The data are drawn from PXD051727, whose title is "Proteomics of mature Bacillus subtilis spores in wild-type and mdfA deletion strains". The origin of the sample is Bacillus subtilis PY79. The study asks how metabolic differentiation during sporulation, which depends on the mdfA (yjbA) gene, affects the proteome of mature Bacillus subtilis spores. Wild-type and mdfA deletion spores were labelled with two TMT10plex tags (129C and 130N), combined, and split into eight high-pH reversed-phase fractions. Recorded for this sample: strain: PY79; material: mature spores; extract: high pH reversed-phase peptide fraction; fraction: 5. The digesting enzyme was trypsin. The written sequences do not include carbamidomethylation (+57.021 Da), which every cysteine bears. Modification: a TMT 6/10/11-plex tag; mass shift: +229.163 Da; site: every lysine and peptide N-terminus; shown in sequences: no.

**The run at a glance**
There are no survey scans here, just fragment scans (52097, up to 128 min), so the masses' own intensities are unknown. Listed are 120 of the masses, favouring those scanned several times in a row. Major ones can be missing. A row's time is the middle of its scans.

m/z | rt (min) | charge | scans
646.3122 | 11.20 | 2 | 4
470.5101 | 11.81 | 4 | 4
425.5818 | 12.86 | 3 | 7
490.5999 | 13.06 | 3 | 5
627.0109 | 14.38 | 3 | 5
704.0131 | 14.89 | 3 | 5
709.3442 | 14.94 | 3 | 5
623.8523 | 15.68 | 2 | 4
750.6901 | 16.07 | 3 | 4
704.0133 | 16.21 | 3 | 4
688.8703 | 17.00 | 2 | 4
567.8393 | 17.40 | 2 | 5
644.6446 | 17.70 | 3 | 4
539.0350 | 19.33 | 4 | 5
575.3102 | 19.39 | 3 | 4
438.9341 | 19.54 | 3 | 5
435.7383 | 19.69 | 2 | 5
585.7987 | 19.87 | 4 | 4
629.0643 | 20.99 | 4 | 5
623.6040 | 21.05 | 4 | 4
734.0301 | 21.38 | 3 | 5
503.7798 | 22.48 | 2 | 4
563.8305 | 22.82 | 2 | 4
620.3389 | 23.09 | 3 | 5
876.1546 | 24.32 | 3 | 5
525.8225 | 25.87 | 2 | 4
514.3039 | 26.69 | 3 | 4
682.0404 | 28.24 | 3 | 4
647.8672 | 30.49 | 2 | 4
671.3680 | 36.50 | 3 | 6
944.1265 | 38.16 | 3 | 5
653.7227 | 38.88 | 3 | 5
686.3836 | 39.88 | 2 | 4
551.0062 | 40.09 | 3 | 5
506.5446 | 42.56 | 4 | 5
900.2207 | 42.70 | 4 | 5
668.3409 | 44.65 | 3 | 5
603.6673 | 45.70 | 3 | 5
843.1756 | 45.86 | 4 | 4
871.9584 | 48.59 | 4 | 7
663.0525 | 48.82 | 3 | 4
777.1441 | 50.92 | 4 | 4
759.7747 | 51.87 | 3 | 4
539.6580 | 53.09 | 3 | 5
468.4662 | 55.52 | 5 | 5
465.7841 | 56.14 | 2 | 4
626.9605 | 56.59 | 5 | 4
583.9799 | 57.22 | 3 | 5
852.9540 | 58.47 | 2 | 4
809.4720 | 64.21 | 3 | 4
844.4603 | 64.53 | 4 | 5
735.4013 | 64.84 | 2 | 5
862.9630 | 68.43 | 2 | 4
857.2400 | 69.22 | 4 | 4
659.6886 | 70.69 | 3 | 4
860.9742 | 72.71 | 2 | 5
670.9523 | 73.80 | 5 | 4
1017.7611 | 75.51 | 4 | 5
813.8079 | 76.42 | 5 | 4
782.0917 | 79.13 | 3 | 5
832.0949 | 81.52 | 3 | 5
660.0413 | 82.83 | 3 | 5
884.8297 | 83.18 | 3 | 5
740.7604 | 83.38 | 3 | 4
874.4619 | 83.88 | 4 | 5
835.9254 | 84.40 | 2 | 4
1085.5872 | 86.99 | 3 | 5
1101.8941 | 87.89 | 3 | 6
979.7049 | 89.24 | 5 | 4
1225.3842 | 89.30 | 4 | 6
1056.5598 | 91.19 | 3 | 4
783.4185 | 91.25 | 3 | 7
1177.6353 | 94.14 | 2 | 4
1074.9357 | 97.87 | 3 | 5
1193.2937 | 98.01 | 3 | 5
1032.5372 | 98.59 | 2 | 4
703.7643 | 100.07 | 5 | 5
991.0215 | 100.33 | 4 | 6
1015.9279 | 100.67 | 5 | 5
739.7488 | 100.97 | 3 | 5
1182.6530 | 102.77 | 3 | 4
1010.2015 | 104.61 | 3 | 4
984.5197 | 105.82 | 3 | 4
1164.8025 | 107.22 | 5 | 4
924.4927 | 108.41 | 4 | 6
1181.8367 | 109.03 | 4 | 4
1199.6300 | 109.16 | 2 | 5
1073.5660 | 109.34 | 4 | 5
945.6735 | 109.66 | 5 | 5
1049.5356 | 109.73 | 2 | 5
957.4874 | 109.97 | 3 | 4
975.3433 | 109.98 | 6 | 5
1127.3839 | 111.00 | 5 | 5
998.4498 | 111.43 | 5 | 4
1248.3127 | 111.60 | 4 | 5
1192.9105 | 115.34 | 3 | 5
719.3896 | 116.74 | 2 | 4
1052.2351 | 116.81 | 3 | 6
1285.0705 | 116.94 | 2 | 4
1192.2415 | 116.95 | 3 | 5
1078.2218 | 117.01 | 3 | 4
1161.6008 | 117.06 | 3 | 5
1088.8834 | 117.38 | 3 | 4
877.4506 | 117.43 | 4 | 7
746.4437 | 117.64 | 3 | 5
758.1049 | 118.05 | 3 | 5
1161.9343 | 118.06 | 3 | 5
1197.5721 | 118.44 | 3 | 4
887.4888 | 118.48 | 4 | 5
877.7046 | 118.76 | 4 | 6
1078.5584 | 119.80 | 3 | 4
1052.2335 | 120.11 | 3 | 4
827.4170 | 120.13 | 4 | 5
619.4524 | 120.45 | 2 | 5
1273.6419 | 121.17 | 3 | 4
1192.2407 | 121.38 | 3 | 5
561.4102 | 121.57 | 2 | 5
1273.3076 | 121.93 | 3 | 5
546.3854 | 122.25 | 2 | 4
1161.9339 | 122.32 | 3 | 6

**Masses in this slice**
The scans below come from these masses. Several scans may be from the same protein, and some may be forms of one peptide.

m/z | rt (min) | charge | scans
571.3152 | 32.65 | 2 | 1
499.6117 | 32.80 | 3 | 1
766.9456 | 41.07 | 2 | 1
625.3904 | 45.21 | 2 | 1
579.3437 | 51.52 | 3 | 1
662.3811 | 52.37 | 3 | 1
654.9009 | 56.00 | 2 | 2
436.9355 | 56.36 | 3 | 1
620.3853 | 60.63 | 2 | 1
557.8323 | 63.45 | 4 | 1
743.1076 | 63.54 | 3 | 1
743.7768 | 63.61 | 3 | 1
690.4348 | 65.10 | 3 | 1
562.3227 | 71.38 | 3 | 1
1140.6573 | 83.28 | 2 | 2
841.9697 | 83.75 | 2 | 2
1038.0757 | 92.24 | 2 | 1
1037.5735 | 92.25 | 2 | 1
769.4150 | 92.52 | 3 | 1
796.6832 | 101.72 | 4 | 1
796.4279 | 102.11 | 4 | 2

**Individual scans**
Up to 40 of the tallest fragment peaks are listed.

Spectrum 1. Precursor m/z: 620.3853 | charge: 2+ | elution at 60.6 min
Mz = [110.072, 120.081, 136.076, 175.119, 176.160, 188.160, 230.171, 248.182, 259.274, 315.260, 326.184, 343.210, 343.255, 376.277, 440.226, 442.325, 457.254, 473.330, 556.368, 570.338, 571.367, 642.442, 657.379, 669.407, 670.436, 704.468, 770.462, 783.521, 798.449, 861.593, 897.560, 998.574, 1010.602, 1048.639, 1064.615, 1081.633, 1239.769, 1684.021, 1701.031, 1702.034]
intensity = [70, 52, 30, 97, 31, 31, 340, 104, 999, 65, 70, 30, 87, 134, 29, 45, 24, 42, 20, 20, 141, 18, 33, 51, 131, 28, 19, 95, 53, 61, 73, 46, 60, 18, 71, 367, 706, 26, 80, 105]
Peak annotations: 175.119 [y1]; 230.171 [cleaved tag]; 315.260 [a1]; 326.184 [y3-17]; 343.210 [y3]; 343.255 [b1]; 440.226 [y4-17]; 442.325 [b2]; 457.254 [y4]; 570.338 [y5]; 571.367 [b3]; 642.442 [a4]; 669.407 [y6]; 670.436 [b4]; 783.521 [b5]; 798.449 [y7]; 897.560 [b6]; 1239.769 [prec]
Sequence: LVEVLNPAR
Reliability: 99%
Lower-ranked matches: nothing close

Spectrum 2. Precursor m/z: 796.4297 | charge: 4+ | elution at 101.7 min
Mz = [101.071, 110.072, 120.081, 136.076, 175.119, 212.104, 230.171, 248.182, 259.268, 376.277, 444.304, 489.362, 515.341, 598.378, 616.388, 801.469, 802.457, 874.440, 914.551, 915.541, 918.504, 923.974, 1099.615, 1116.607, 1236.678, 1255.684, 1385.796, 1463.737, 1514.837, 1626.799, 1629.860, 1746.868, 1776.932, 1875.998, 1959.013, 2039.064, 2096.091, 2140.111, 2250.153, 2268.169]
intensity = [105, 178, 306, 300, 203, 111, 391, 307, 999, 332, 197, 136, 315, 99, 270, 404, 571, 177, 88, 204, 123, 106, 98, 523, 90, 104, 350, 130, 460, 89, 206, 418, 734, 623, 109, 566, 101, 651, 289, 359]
Peak annotations: 101.071 [imm Q]; 120.081 [imm F]; 136.076 [imm Y]; 175.119 [y1]; 230.171 [cleaved tag]; 444.304 [b2]; 515.341 [b3]; 598.378 [b4-18]; 616.388 [b4]; 801.469 [b6]; 914.551 [b7]; 918.504 [y8]; 1116.607 [y10]; 1255.684 [y11-17]; 1385.796 [y12]; 1514.837 [y13]; 1629.860 [y14]; 1776.932 [y15]; 1875.998 [y16]; 2039.064 [y17]; 2140.111 [y18]; 2250.153 [y19-18]; 2268.169 [y19]
Sequence: TLATQGIQTYVFDELRPTPELSFAVR isolated at M+1
Reliability: 40%
Lower-ranked matches: TLATQ[Deamidated]GIQTYVFDELRPTPELSFAVR (confidence 35%); TLATQGIQ[Deamidated]TYVFDELRPTPELSFAVR (confidence 10%); another sequence or form (confidence 15%)

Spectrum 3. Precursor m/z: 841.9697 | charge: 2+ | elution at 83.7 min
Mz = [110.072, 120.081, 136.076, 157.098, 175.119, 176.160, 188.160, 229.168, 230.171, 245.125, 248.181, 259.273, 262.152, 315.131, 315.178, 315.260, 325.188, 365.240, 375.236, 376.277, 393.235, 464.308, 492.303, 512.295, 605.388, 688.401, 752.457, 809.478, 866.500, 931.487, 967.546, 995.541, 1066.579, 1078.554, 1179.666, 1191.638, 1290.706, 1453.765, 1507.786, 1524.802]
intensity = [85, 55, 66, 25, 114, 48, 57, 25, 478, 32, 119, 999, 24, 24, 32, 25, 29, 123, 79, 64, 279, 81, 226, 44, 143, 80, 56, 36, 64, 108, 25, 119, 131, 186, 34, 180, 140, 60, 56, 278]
Peak annotations: 120.081 [imm F]; 136.076 [imm Y]; 175.119 [y1]; 230.171 [cleaved tag]; 245.125 [y2-17]; 262.152 [y2]; 315.131 [int. GGEA]; 365.240 [a1]; 375.236 [y3]; 393.235 [b1]; 464.308 [a2]; 492.303 [b2]; 605.388 [b3]; 688.401 [y6]; 752.457 [b4]; 809.478 [b5]; 866.500 [b6]; 931.487 [y9]; 967.546 [a7]; 995.541 [b7]; 1066.579 [b8]; 1078.554 [y10]; 1179.666 [b9]; 1191.638 [y11]; 1290.706 [y12]
Sequence: YVIFGGEALELSR
Reliability: 99%
Lower-ranked matches: nothing close

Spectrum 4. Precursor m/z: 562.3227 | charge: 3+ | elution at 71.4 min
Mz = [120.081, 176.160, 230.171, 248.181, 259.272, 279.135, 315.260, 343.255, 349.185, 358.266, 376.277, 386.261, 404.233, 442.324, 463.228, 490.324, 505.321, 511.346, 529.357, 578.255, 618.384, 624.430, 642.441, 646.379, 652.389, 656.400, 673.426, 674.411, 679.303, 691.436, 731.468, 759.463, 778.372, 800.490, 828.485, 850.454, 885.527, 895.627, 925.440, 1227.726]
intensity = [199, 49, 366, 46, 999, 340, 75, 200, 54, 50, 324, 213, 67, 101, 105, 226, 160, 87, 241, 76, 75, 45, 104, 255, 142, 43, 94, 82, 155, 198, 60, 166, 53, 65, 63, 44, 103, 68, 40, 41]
Peak annotations: 120.081 [imm F]; 230.171 [cleaved tag]; 315.260 [a1]; 343.255 [b1]; 358.266 [y1-18]; 376.277 [y1]; 442.324 [b2]; 505.321 [y2]; 511.346 [b3-18]; 529.357 [b3]; 624.430 [b4-18]; 642.441 [b4]; 652.389 [y3]; 850.454 [y5-64]; 885.527 [b6]
Sequence: LVSLQDM[Oxidation]FEK isolated at M+1
Reliability: 99%
Lower-ranked matches: nothing close

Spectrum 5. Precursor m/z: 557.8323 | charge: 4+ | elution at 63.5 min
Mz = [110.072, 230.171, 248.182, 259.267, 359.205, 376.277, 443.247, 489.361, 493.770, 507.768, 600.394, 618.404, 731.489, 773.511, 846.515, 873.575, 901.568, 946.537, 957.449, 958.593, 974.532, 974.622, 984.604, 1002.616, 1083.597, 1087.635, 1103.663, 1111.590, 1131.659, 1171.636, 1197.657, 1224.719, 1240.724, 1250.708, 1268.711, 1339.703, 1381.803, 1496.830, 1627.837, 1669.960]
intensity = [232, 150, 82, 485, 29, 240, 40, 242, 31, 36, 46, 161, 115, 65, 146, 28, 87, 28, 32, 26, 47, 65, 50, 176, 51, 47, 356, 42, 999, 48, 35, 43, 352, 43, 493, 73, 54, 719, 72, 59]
Peak annotations: 110.072 [imm H]; 230.171 [cleaved tag]; 376.277 [y1]; 489.361 [y2]; 600.394 [y3-18]; 618.404 [y3]; 731.489 [y4]; 773.511 [b2]; 846.515 [y5]; 873.575 [a3]; 901.568 [b3]; 974.622 [a4]; 984.604 [b4-18]; 1002.616 [b4]; 1103.663 [a5]; 1131.659 [b5]; 1240.724 [a6]; 1250.708 [b6-18]; 1268.711 [b6]; 1381.803 [b7]; 1496.830 [b8]
Sequence: WKQTEHLDLELK isolated at M+1
Reliability: 99%
Lower-ranked matches: nothing close

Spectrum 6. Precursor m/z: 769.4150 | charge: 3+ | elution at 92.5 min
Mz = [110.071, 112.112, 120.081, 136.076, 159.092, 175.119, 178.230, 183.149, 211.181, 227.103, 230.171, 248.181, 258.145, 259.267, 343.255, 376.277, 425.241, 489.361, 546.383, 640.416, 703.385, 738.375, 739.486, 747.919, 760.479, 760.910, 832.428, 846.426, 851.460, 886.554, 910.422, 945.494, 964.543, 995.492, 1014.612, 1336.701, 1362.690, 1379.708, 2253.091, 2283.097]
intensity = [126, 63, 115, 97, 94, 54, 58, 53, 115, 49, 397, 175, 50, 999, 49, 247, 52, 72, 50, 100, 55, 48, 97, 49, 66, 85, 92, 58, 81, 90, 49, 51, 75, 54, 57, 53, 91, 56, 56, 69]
Peak annotations: 120.081 [imm F]; 175.119 [y1]; 230.171 [cleaved tag]; 640.416 [y6]; 739.486 [y7]; 846.426 [b6-64]; 886.554 [y8]; 910.422 [b6]; 945.494 [b7-64]; 1014.612 [y9]
Sequence: M[Oxidation]M[Oxidation]ISEGVGPEQFVALALPR
Reliability: 90%
Lower-ranked matches: nothing close

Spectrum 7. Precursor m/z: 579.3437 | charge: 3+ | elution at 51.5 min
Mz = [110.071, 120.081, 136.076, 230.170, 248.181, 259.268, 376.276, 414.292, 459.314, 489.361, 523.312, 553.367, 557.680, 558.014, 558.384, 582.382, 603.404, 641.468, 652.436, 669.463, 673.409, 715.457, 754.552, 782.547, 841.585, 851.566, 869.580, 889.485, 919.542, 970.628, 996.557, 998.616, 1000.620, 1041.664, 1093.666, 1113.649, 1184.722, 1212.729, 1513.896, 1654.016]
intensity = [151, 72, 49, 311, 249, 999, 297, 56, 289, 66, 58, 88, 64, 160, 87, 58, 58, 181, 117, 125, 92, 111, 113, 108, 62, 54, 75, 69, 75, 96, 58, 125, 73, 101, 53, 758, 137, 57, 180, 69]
Peak annotations: 230.170 [cleaved tag]; 376.276 [y1]; 459.314 [y2-64]; 523.312 [y2]; 553.367 [b3-17]; 557.680 [prec-64^3+]; 558.014 [prec-64^3+ isotope]; 558.384 [y3-64]; 641.468 [a4]; 652.436 [b4-17]; 669.463 [b4]; 673.409 [y4-64]; 754.552 [a5]; 782.547 [b5]; 841.585 [a6]; 851.566 [b6-18]; 869.580 [b6]; 889.485 [y6-64]; 970.628 [a7]; 998.616 [b7]; 1113.649 [b8]; 1184.722 [a9]; 1212.729 [b9]
Sequence: RLAVLSEDVM[Oxidation]K isolated at M+1
Reliability: 99%
Lower-ranked matches: nothing close

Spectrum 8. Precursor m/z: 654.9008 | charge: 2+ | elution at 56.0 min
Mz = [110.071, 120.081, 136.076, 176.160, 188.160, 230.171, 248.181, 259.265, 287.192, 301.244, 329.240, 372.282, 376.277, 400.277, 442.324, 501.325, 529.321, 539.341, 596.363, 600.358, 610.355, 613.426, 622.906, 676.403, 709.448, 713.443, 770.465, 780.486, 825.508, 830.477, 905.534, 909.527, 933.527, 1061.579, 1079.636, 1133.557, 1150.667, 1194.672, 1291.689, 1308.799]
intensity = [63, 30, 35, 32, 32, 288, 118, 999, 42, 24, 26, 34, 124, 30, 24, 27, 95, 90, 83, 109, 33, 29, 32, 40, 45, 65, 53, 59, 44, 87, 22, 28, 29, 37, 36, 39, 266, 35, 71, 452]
Peak annotations: 136.076 [imm Y]; 230.171 [cleaved tag]; 287.192 [b1]; 372.282 [a2]; 376.277 [y1]; 400.277 [b2]; 501.325 [a3]; 529.321 [b3]; 539.341 [y2]; 596.363 [y3]; 600.358 [b4]; 709.448 [y4]; 713.443 [b5]; 770.465 [b6]; 780.486 [y5]; 905.534 [a7]; 909.527 [y6]; 933.527 [b7]; 1308.799 [prec]
Sequence: GLEALGYK
Reliability: 99%
Lower-ranked matches: nothing close

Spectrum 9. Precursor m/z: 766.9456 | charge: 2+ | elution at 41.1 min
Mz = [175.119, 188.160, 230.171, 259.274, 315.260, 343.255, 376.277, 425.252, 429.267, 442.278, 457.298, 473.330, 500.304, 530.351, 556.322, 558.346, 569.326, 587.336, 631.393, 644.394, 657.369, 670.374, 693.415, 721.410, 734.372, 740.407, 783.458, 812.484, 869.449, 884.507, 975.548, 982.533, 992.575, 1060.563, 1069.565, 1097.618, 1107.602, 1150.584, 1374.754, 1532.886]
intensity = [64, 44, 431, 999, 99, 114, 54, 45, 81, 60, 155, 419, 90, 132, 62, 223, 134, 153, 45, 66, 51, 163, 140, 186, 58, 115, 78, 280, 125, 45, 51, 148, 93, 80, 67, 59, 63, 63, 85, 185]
Peak annotations: 230.171 [cleaved tag]; 315.260 [a1]; 343.255 [b1]; 376.277 [y1]; 457.298 [b2]; 473.330 [y2]; 530.351 [a3]; 558.346 [b3]; 644.394 [y4]; 693.415 [a4]; 721.410 [b4]; 812.484 [y6]; 975.548 [y7]; 1060.563 [b8]; 1532.886 [prec]
Sequence: LNTYPAGNPK
Reliability: 98%
Lower-ranked matches: nothing close

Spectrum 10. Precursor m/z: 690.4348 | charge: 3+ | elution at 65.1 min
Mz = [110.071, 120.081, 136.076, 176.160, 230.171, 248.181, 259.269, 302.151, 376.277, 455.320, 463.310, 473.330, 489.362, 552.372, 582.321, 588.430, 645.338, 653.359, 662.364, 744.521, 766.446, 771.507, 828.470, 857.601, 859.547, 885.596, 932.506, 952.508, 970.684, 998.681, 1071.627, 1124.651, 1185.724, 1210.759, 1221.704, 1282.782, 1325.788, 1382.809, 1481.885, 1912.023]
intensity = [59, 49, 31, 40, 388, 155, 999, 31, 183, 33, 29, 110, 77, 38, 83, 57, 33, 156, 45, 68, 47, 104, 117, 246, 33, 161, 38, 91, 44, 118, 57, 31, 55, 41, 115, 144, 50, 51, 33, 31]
Peak annotations: 230.171 [cleaved tag]; 376.277 [y1]; 489.362 [y2]; 588.430 [y3]; 744.521 [y5]; 857.601 [a4]; 859.547 [y6]; 885.596 [b4]; 970.684 [a5]; 998.681 [b5]; 1071.627 [y8]; 1210.759 [b7]; 1325.788 [b8]; 1382.809 [b9]; 1481.885 [b10]
Sequence: KQGILPDN[Deamidated]GVVLK
Reliability: 99%
Lower-ranked matches: nothing close

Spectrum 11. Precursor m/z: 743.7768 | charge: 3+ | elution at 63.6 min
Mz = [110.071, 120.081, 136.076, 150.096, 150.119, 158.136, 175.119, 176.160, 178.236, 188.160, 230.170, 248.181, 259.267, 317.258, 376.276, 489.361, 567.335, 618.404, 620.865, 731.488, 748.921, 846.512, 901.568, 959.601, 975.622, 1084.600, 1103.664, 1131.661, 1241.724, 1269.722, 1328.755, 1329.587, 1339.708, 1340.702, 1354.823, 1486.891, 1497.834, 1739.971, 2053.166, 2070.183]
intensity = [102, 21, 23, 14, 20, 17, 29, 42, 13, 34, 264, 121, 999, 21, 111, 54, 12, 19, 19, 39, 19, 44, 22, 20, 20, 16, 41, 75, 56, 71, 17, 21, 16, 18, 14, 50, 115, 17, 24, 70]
Peak annotations: 110.071 [imm H]; 230.170 [cleaved tag]; 376.276 [y1]; 489.361 [y2]; 618.404 [y3]; 731.488 [y4]; 748.921 [b8^2+]; 846.512 [y5]; 901.568 [b3]; 959.601 [y6]; 1103.664 [a5]; 1131.661 [b5]
Sequence: WKQTEHLDLELK isolated at M+2
Reliability: 99%
Lower-ranked matches: nothing close

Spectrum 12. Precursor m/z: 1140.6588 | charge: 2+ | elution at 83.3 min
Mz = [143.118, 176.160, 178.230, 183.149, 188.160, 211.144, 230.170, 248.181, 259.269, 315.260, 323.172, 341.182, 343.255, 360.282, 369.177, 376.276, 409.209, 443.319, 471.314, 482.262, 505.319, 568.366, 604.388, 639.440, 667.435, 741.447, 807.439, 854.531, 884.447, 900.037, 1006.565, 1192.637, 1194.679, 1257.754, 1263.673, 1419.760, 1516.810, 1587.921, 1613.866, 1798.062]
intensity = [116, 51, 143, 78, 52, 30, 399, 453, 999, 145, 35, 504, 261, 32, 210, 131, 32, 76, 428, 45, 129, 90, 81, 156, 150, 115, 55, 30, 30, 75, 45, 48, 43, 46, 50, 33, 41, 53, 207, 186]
Peak annotations: 230.170 [cleaved tag]; 315.260 [a1]; 343.255 [b1]; 443.319 [a2]; 471.314 [b2]; 568.366 [b3]; 639.440 [a4]; 667.435 [b4]; 807.439 [y17^2+]; 1006.565 [y10]; 1192.637 [y12]; 1263.673 [y13]; 1419.760 [y15]; 1516.810 [y16]; 1613.866 [y17]
Sequence: LQPVPPGVAGELYVSGAGLAR
Reliability: 90%
Lower-ranked matches: nothing close

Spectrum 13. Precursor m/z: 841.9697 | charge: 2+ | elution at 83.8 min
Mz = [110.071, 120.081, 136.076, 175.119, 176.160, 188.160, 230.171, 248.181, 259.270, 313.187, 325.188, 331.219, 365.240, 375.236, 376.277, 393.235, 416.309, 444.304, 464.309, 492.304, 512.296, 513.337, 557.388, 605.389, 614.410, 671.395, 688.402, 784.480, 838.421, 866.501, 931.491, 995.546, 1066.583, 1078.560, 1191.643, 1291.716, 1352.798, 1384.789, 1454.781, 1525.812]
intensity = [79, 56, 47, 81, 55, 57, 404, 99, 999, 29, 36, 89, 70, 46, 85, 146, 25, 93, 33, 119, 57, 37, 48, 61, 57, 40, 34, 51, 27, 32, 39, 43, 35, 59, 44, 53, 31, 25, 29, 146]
The same precursor as scan 3 and at about the same time. Shared peaks include that scan's b7, b8, y1, y3, y6, y9, y10 and y11.
Peak annotations: 120.081 [imm F]; 136.076 [imm Y]; 175.119 [y1]; 230.171 [cleaved tag]; 365.240 [a1]; 375.236 [y3]; 393.235 [b1]; 464.309 [a2]; 492.304 [b2]; 605.389 [b3]; 688.402 [y6]; 866.501 [b6]; 931.491 [y9]; 995.546 [b7]; 1066.583 [b8]; 1078.560 [y10]; 1191.643 [y11]
Sequence: YVIFGGEALELSR
Reliability: 99%
Lower-ranked matches: nothing close

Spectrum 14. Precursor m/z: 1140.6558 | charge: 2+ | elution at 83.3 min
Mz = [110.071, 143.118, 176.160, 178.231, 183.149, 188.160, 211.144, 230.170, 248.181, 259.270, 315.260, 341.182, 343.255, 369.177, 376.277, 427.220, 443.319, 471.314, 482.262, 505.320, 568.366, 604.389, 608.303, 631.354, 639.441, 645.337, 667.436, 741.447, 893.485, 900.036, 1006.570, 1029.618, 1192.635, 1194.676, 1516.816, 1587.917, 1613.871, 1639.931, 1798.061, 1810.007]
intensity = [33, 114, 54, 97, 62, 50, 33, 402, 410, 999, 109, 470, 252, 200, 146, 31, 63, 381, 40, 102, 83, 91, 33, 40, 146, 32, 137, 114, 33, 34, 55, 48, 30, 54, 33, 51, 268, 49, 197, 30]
The same precursor as scan 12 and at about the same time. Shared peaks include scan 12's b1, b2, b3, b4, y10, y12, y16 and y17.
Peak annotations: 230.170 [cleaved tag]; 315.260 [a1]; 343.255 [b1]; 443.319 [a2]; 471.314 [b2]; 568.366 [b3]; 631.354 [y7]; 639.441 [a4]; 667.436 [b4]; 893.485 [y9]; 1006.570 [y10]; 1192.635 [y12]; 1516.816 [y16]; 1613.871 [y17]
Sequence: LQPVPPGVAGELYVSGAGLAR
Reliability: 90%
Lower-ranked matches: nothing close

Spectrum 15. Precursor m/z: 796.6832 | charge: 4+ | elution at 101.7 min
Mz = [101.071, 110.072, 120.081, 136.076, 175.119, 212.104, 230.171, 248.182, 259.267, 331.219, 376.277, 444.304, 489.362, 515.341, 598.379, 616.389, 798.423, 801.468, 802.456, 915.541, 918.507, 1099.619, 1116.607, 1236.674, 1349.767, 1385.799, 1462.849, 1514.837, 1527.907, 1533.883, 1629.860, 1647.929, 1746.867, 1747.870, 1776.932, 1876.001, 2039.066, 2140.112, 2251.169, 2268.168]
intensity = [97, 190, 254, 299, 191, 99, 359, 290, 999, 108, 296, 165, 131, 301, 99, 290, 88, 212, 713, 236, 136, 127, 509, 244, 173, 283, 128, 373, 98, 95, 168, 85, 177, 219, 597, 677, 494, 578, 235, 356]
Peak annotations: 101.071 [imm Q]; 120.081 [imm F]; 136.076 [imm Y]; 175.119 [y1]; 230.171 [cleaved tag]; 331.219 [b1]; 444.304 [b2]; 515.341 [b3]; 598.379 [b4-18]; 616.389 [b4]; 802.456 [b6]; 915.541 [b7]; 918.507 [y8]; 1116.607 [y10]; 1385.799 [y12]; 1514.837 [y13]; 1629.860 [y14]; 1776.932 [y15]; 1876.001 [y16]; 2039.066 [y17]; 2140.112 [y18]; 2268.168 [y19]
Sequence: TLATQ[Deamidated]GIQTYVFDELRPTPELSFAVR isolated at M+1
Reliability: 45%
Lower-ranked matches: TLATQGIQTYVFDELRPTPELSFAVR isolated at M+2 (confidence 45%)
Deamidation and a 13C precursor both add about 1 Da.

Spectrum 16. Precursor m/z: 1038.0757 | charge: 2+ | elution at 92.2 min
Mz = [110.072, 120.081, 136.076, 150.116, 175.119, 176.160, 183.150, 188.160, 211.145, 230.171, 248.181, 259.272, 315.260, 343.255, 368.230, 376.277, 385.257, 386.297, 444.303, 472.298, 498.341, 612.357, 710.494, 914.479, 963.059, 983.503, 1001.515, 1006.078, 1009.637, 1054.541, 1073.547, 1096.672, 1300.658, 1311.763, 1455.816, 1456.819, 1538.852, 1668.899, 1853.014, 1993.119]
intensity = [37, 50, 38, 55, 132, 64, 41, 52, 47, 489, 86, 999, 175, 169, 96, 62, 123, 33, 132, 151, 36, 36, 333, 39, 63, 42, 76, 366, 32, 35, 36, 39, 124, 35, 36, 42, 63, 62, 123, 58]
Peak annotations: 175.119 [y1]; 230.171 [cleaved tag]; 315.260 [a1]; 343.255 [b1]; 368.230 [y3-17]; 385.257 [y3]; 444.303 [a2]; 472.298 [b2]; 498.341 [y4]; 612.357 [b4-64]; 710.494 [y6]; 914.479 [b7-64]; 1001.515 [b8-64]; 1009.637 [y9]; 1096.672 [y10]; 1300.658 [b11-64]; 1311.763 [y12]; 1455.816 [y14]; 1456.819 [y14 isotope]; 1538.852 [y15-64]
Sequence: LEM[Oxidation]GSSQSALDVLLPLR isolated at M+1
Reliability: 99%
Lower-ranked matches: nothing close

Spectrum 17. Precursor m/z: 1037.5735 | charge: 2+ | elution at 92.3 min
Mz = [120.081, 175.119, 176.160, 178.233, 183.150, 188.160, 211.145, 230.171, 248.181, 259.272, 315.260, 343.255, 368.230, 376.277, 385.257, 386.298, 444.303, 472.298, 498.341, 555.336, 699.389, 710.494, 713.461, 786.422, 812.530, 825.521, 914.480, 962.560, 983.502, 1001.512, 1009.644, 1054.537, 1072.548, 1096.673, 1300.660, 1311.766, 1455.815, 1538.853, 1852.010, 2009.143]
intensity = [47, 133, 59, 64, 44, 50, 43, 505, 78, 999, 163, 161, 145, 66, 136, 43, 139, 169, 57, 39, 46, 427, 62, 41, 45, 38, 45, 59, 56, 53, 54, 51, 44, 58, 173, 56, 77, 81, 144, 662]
Peak annotations: 175.119 [y1]; 230.171 [cleaved tag]; 315.260 [a1]; 343.255 [b1]; 368.230 [y3-17]; 385.257 [y3]; 444.303 [a2]; 472.298 [b2]; 498.341 [y4]; 555.336 [b3-64]; 699.389 [b5-64]; 710.494 [y6]; 786.422 [b6-64]; 825.521 [y7]; 914.480 [b7-64]; 1001.512 [b8-64]; 1009.644 [y9]; 1072.548 [b9-64]; 1096.673 [y10]; 1300.660 [b11-64]; 1311.766 [y12]; 1455.815 [y14]; 1538.853 [y15-64]
Sequence: LEM[Oxidation]GSSQSALDVLLPLR
Reliability: 99%
Lower-ranked matches: nothing close

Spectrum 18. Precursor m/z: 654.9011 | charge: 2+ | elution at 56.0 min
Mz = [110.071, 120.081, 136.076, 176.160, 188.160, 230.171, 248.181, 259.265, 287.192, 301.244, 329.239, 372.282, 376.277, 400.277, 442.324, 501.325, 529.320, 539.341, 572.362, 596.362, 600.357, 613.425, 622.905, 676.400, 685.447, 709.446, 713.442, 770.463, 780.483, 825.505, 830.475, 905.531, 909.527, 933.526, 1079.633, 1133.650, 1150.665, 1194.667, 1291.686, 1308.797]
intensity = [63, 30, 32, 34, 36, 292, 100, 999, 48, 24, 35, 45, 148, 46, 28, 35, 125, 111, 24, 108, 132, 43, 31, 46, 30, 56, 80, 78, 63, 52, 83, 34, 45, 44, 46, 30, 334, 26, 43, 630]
The same precursor as scan 8 and at about the same time. Recurring here: scan 8's b6, b7, y1, y2, y3, y4, y5 and y6.
Peak annotations: 136.076 [imm Y]; 230.171 [cleaved tag]; 287.192 [b1]; 372.282 [a2]; 376.277 [y1]; 400.277 [b2]; 501.325 [a3]; 529.320 [b3]; 539.341 [y2]; 572.362 [a4]; 596.362 [y3]; 600.357 [b4]; 685.447 [a5]; 709.446 [y4]; 713.442 [b5]; 770.463 [b6]; 780.483 [y5]; 905.531 [a7]; 909.527 [y6]; 933.526 [b7]; 1308.797 [prec]
Sequence: GLEALGYK
Reliability: 99%
Lower-ranked matches: nothing close

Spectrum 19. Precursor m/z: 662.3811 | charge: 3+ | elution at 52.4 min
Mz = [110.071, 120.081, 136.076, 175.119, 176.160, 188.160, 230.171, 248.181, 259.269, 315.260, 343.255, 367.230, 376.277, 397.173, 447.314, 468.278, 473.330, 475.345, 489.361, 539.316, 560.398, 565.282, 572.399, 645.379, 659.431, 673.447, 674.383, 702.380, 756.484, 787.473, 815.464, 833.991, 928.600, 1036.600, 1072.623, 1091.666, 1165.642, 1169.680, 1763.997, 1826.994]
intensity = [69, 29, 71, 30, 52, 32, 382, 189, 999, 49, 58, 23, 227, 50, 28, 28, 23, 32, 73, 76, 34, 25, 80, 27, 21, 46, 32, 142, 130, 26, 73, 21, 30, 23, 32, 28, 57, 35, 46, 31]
Peak annotations: 110.071 [imm H]; 136.076 [imm Y]; 230.171 [cleaved tag]; 367.230 [b1]; 376.277 [y1]; 397.173 [int. PPSD]; 468.278 [b2]; 489.361 [y2]; 539.316 [b3]; 560.398 [y3]; 674.383 [a4]; 702.380 [b4]; 756.484 [y5-17]; 787.473 [a5]; 815.464 [b5]; 1072.623 [y8]; 1169.680 [y9]
Sequence: HTAYLPPSDVNALK isolated at M+1
Reliability: 99%
Lower-ranked matches: nothing close

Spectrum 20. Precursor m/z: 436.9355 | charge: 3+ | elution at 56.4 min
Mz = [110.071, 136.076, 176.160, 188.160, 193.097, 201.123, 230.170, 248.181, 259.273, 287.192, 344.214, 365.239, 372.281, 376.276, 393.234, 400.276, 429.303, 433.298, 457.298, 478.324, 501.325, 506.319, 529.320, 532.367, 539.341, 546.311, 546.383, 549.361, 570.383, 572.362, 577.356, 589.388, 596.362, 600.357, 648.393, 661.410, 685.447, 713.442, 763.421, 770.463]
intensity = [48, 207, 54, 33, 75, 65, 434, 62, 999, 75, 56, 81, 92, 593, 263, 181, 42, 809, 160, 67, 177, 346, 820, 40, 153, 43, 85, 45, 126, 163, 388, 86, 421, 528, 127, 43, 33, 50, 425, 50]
The same neutral mass as scan 8, in a different charge state and at about the same time. Shared peaks include scan 8's b2, b3, b4, b5, b6, y1, y2 and y3.
Peak annotations: 136.076 [imm Y]; 230.170 [cleaved tag]; 287.192 [b1]; 372.281 [a2]; 376.276 [y1]; 400.276 [b2]; 501.325 [a3]; 529.320 [b3]; 539.341 [y2]; 572.362 [a4]; 596.362 [y3]; 600.357 [b4]; 685.447 [a5]; 713.442 [b5]; 770.463 [b6]
Sequence: GLEALGYK
Reliability: 98%
Lower-ranked matches: nothing close

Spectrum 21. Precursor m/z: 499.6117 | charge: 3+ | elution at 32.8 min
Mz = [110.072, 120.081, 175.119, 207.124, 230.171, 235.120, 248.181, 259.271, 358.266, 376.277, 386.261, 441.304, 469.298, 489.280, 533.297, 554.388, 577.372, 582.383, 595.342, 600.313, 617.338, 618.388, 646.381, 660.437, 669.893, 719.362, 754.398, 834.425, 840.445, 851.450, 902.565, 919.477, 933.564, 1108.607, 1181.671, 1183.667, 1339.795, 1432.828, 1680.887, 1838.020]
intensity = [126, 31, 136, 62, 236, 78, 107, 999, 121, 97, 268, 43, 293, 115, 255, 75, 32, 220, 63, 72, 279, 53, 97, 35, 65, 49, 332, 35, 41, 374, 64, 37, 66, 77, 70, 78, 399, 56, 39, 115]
Peak annotations: 110.072 [imm H]; 175.119 [y1]; 230.171 [cleaved tag]; 358.266 [a2]; 386.261 [b2]; 469.298 [b3-64]; 489.280 [y4]; 533.297 [b3]; 582.383 [b4-64]; 600.313 [y5-17]; 617.338 [y5]; 618.388 [a4]; 646.381 [b4]; 754.398 [y6]; 834.425 [y7-17]; 851.450 [y7]
Sequence: GVM[Oxidation]IPHQNVTR
Reliability: 99%
Lower-ranked matches: nothing close

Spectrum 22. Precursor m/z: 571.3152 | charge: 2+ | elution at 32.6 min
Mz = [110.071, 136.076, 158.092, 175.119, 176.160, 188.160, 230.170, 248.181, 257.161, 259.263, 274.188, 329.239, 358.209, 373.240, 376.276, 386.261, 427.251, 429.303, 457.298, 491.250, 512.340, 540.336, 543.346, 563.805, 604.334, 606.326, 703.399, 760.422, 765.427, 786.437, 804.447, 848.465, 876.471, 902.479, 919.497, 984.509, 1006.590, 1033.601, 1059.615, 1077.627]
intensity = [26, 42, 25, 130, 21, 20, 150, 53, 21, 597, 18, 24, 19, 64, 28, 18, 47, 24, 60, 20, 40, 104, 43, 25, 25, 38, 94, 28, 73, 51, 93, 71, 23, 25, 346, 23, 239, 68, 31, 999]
Peak annotations: 136.076 [imm Y]; 158.092 [y1-17]; 175.119 [y1]; 230.170 [cleaved tag]; 257.161 [y2-17]; 274.188 [y2]; 358.209 [y3-17]; 427.251 [b2-64]; 491.250 [b2]; 540.336 [b3-64]; 604.334 [b3]; 703.399 [b4-64]; 765.427 [y6]; 804.447 [b5-64]
Sequence: M[Oxidation]NIYTVR
Reliability: 90%
Lower-ranked matches: nothing close

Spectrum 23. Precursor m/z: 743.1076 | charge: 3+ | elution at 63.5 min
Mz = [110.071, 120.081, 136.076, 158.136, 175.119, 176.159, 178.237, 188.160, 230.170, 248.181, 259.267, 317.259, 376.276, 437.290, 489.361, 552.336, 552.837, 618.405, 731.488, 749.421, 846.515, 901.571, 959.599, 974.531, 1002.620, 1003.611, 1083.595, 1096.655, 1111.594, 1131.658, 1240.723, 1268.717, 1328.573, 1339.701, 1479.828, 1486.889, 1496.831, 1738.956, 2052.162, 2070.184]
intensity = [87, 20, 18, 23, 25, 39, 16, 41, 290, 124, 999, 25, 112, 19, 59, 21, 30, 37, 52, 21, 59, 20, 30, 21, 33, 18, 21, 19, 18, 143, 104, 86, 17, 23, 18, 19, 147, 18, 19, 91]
Peak annotations: 110.071 [imm H]; 230.170 [cleaved tag]; 376.276 [y1]; 489.361 [y2]; 618.405 [y3]; 731.488 [y4]; 846.515 [y5]; 901.571 [b3]; 959.599 [y6]; 1002.620 [b4]; 1096.655 [y7]; 1131.658 [b5]; 1240.723 [a6]; 1268.717 [b6]; 1496.831 [b8]; 1738.956 [b10]
Sequence: WKQTEHLDLELK
Reliability: 99%
Lower-ranked matches: nothing close

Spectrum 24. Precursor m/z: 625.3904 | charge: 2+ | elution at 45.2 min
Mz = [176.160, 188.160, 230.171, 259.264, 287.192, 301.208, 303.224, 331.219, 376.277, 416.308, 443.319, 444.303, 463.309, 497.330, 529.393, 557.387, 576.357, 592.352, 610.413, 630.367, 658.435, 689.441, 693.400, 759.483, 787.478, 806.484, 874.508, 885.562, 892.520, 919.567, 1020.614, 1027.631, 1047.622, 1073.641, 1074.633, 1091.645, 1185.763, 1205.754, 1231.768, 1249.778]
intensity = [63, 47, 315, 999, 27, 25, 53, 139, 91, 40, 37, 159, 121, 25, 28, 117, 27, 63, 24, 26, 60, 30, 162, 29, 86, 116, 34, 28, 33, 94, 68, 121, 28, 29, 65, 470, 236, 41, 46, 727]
Peak annotations: 230.171 [cleaved tag]; 303.224 [a1]; 331.219 [b1]; 376.277 [y1]; 416.308 [a2]; 444.303 [b2]; 463.309 [y2]; 529.393 [a3]; 557.387 [b3]; 592.352 [y3]; 658.435 [b4]; 693.400 [y4]; 759.483 [a5]; 787.478 [b5]; 806.484 [y5]; 874.508 [b6]; 919.567 [y6]; 1249.778 [prec]
Sequence: TLLTESK
Reliability: 99%
Lower-ranked matches: nothing close

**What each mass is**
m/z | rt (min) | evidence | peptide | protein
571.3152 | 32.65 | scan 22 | M[Oxidation]NIYTVR | pgcA
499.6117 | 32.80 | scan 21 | GVM[Oxidation]IPHQNVTR | dhbF
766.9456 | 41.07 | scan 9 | LNTYPAGNPK | dhbF
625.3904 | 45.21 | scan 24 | TLLTESK | pgcA
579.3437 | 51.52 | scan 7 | RLAVLSEDVM[Oxidation]K isolated at M+1 | pgcA
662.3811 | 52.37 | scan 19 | HTAYLPPSDVNALK isolated at M+1 | dhbF
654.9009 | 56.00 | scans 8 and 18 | GLEALGYK | pgcA
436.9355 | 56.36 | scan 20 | GLEALGYK | pgcA
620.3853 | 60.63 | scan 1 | LVEVLNPAR | dhbF
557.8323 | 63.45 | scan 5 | WKQTEHLDLELK isolated at M+1 | pgcA
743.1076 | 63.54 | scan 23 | WKQTEHLDLELK | pgcA
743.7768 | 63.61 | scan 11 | WKQTEHLDLELK isolated at M+2 | pgcA
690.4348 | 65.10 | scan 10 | KQGILPDN[Deamidated]GVVLK | pgcA
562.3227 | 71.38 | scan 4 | LVSLQDM[Oxidation]FEK isolated at M+1 | dhbF
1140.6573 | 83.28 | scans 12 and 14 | LQPVPPGVAGELYVSGAGLAR | dhbF
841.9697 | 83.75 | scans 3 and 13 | YVIFGGEALELSR | dhbF
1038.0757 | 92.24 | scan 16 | LEM[Oxidation]GSSQSALDVLLPLR isolated at M+1 | dhbF
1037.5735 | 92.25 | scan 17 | LEM[Oxidation]GSSQSALDVLLPLR | dhbF
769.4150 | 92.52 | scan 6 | M[Oxidation]M[Oxidation]ISEGVGPEQFVALALPR | dhbF
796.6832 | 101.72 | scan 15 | TLATQ[Deamidated]GIQTYVFDELRPTPELSFAVR isolated at M+1 (uncertain) | pgcA
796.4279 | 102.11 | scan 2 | TLATQGIQTYVFDELRPTPELSFAVR isolated at M+1 (modification uncertain) | pgcA

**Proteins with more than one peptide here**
- Scans 1, 3, 4, 6, 9, 12, 13, 14, 16, 17, 19 and 21: 9 peptides of Dimodular nonribosomal peptide synthase (dhbF, P45745). These scans cover residues 226-239, 457-466, 1380-1388, 1555-1573, 1645-1654, 1682-1692, 1788-1800, 1862-1882 and 2107-2123 of its 2378 residues.
- Scans 2, 5, 7, 8, 10, 11, 15, 18, 20, 22, 23 and 24: 7 peptides of Phosphoglucomutase (pgcA, P18159). These scans cover residues 10-21, 60-66, 108-133, 248-255, 342-354, 504-510 and 560-570 of its 581 residues.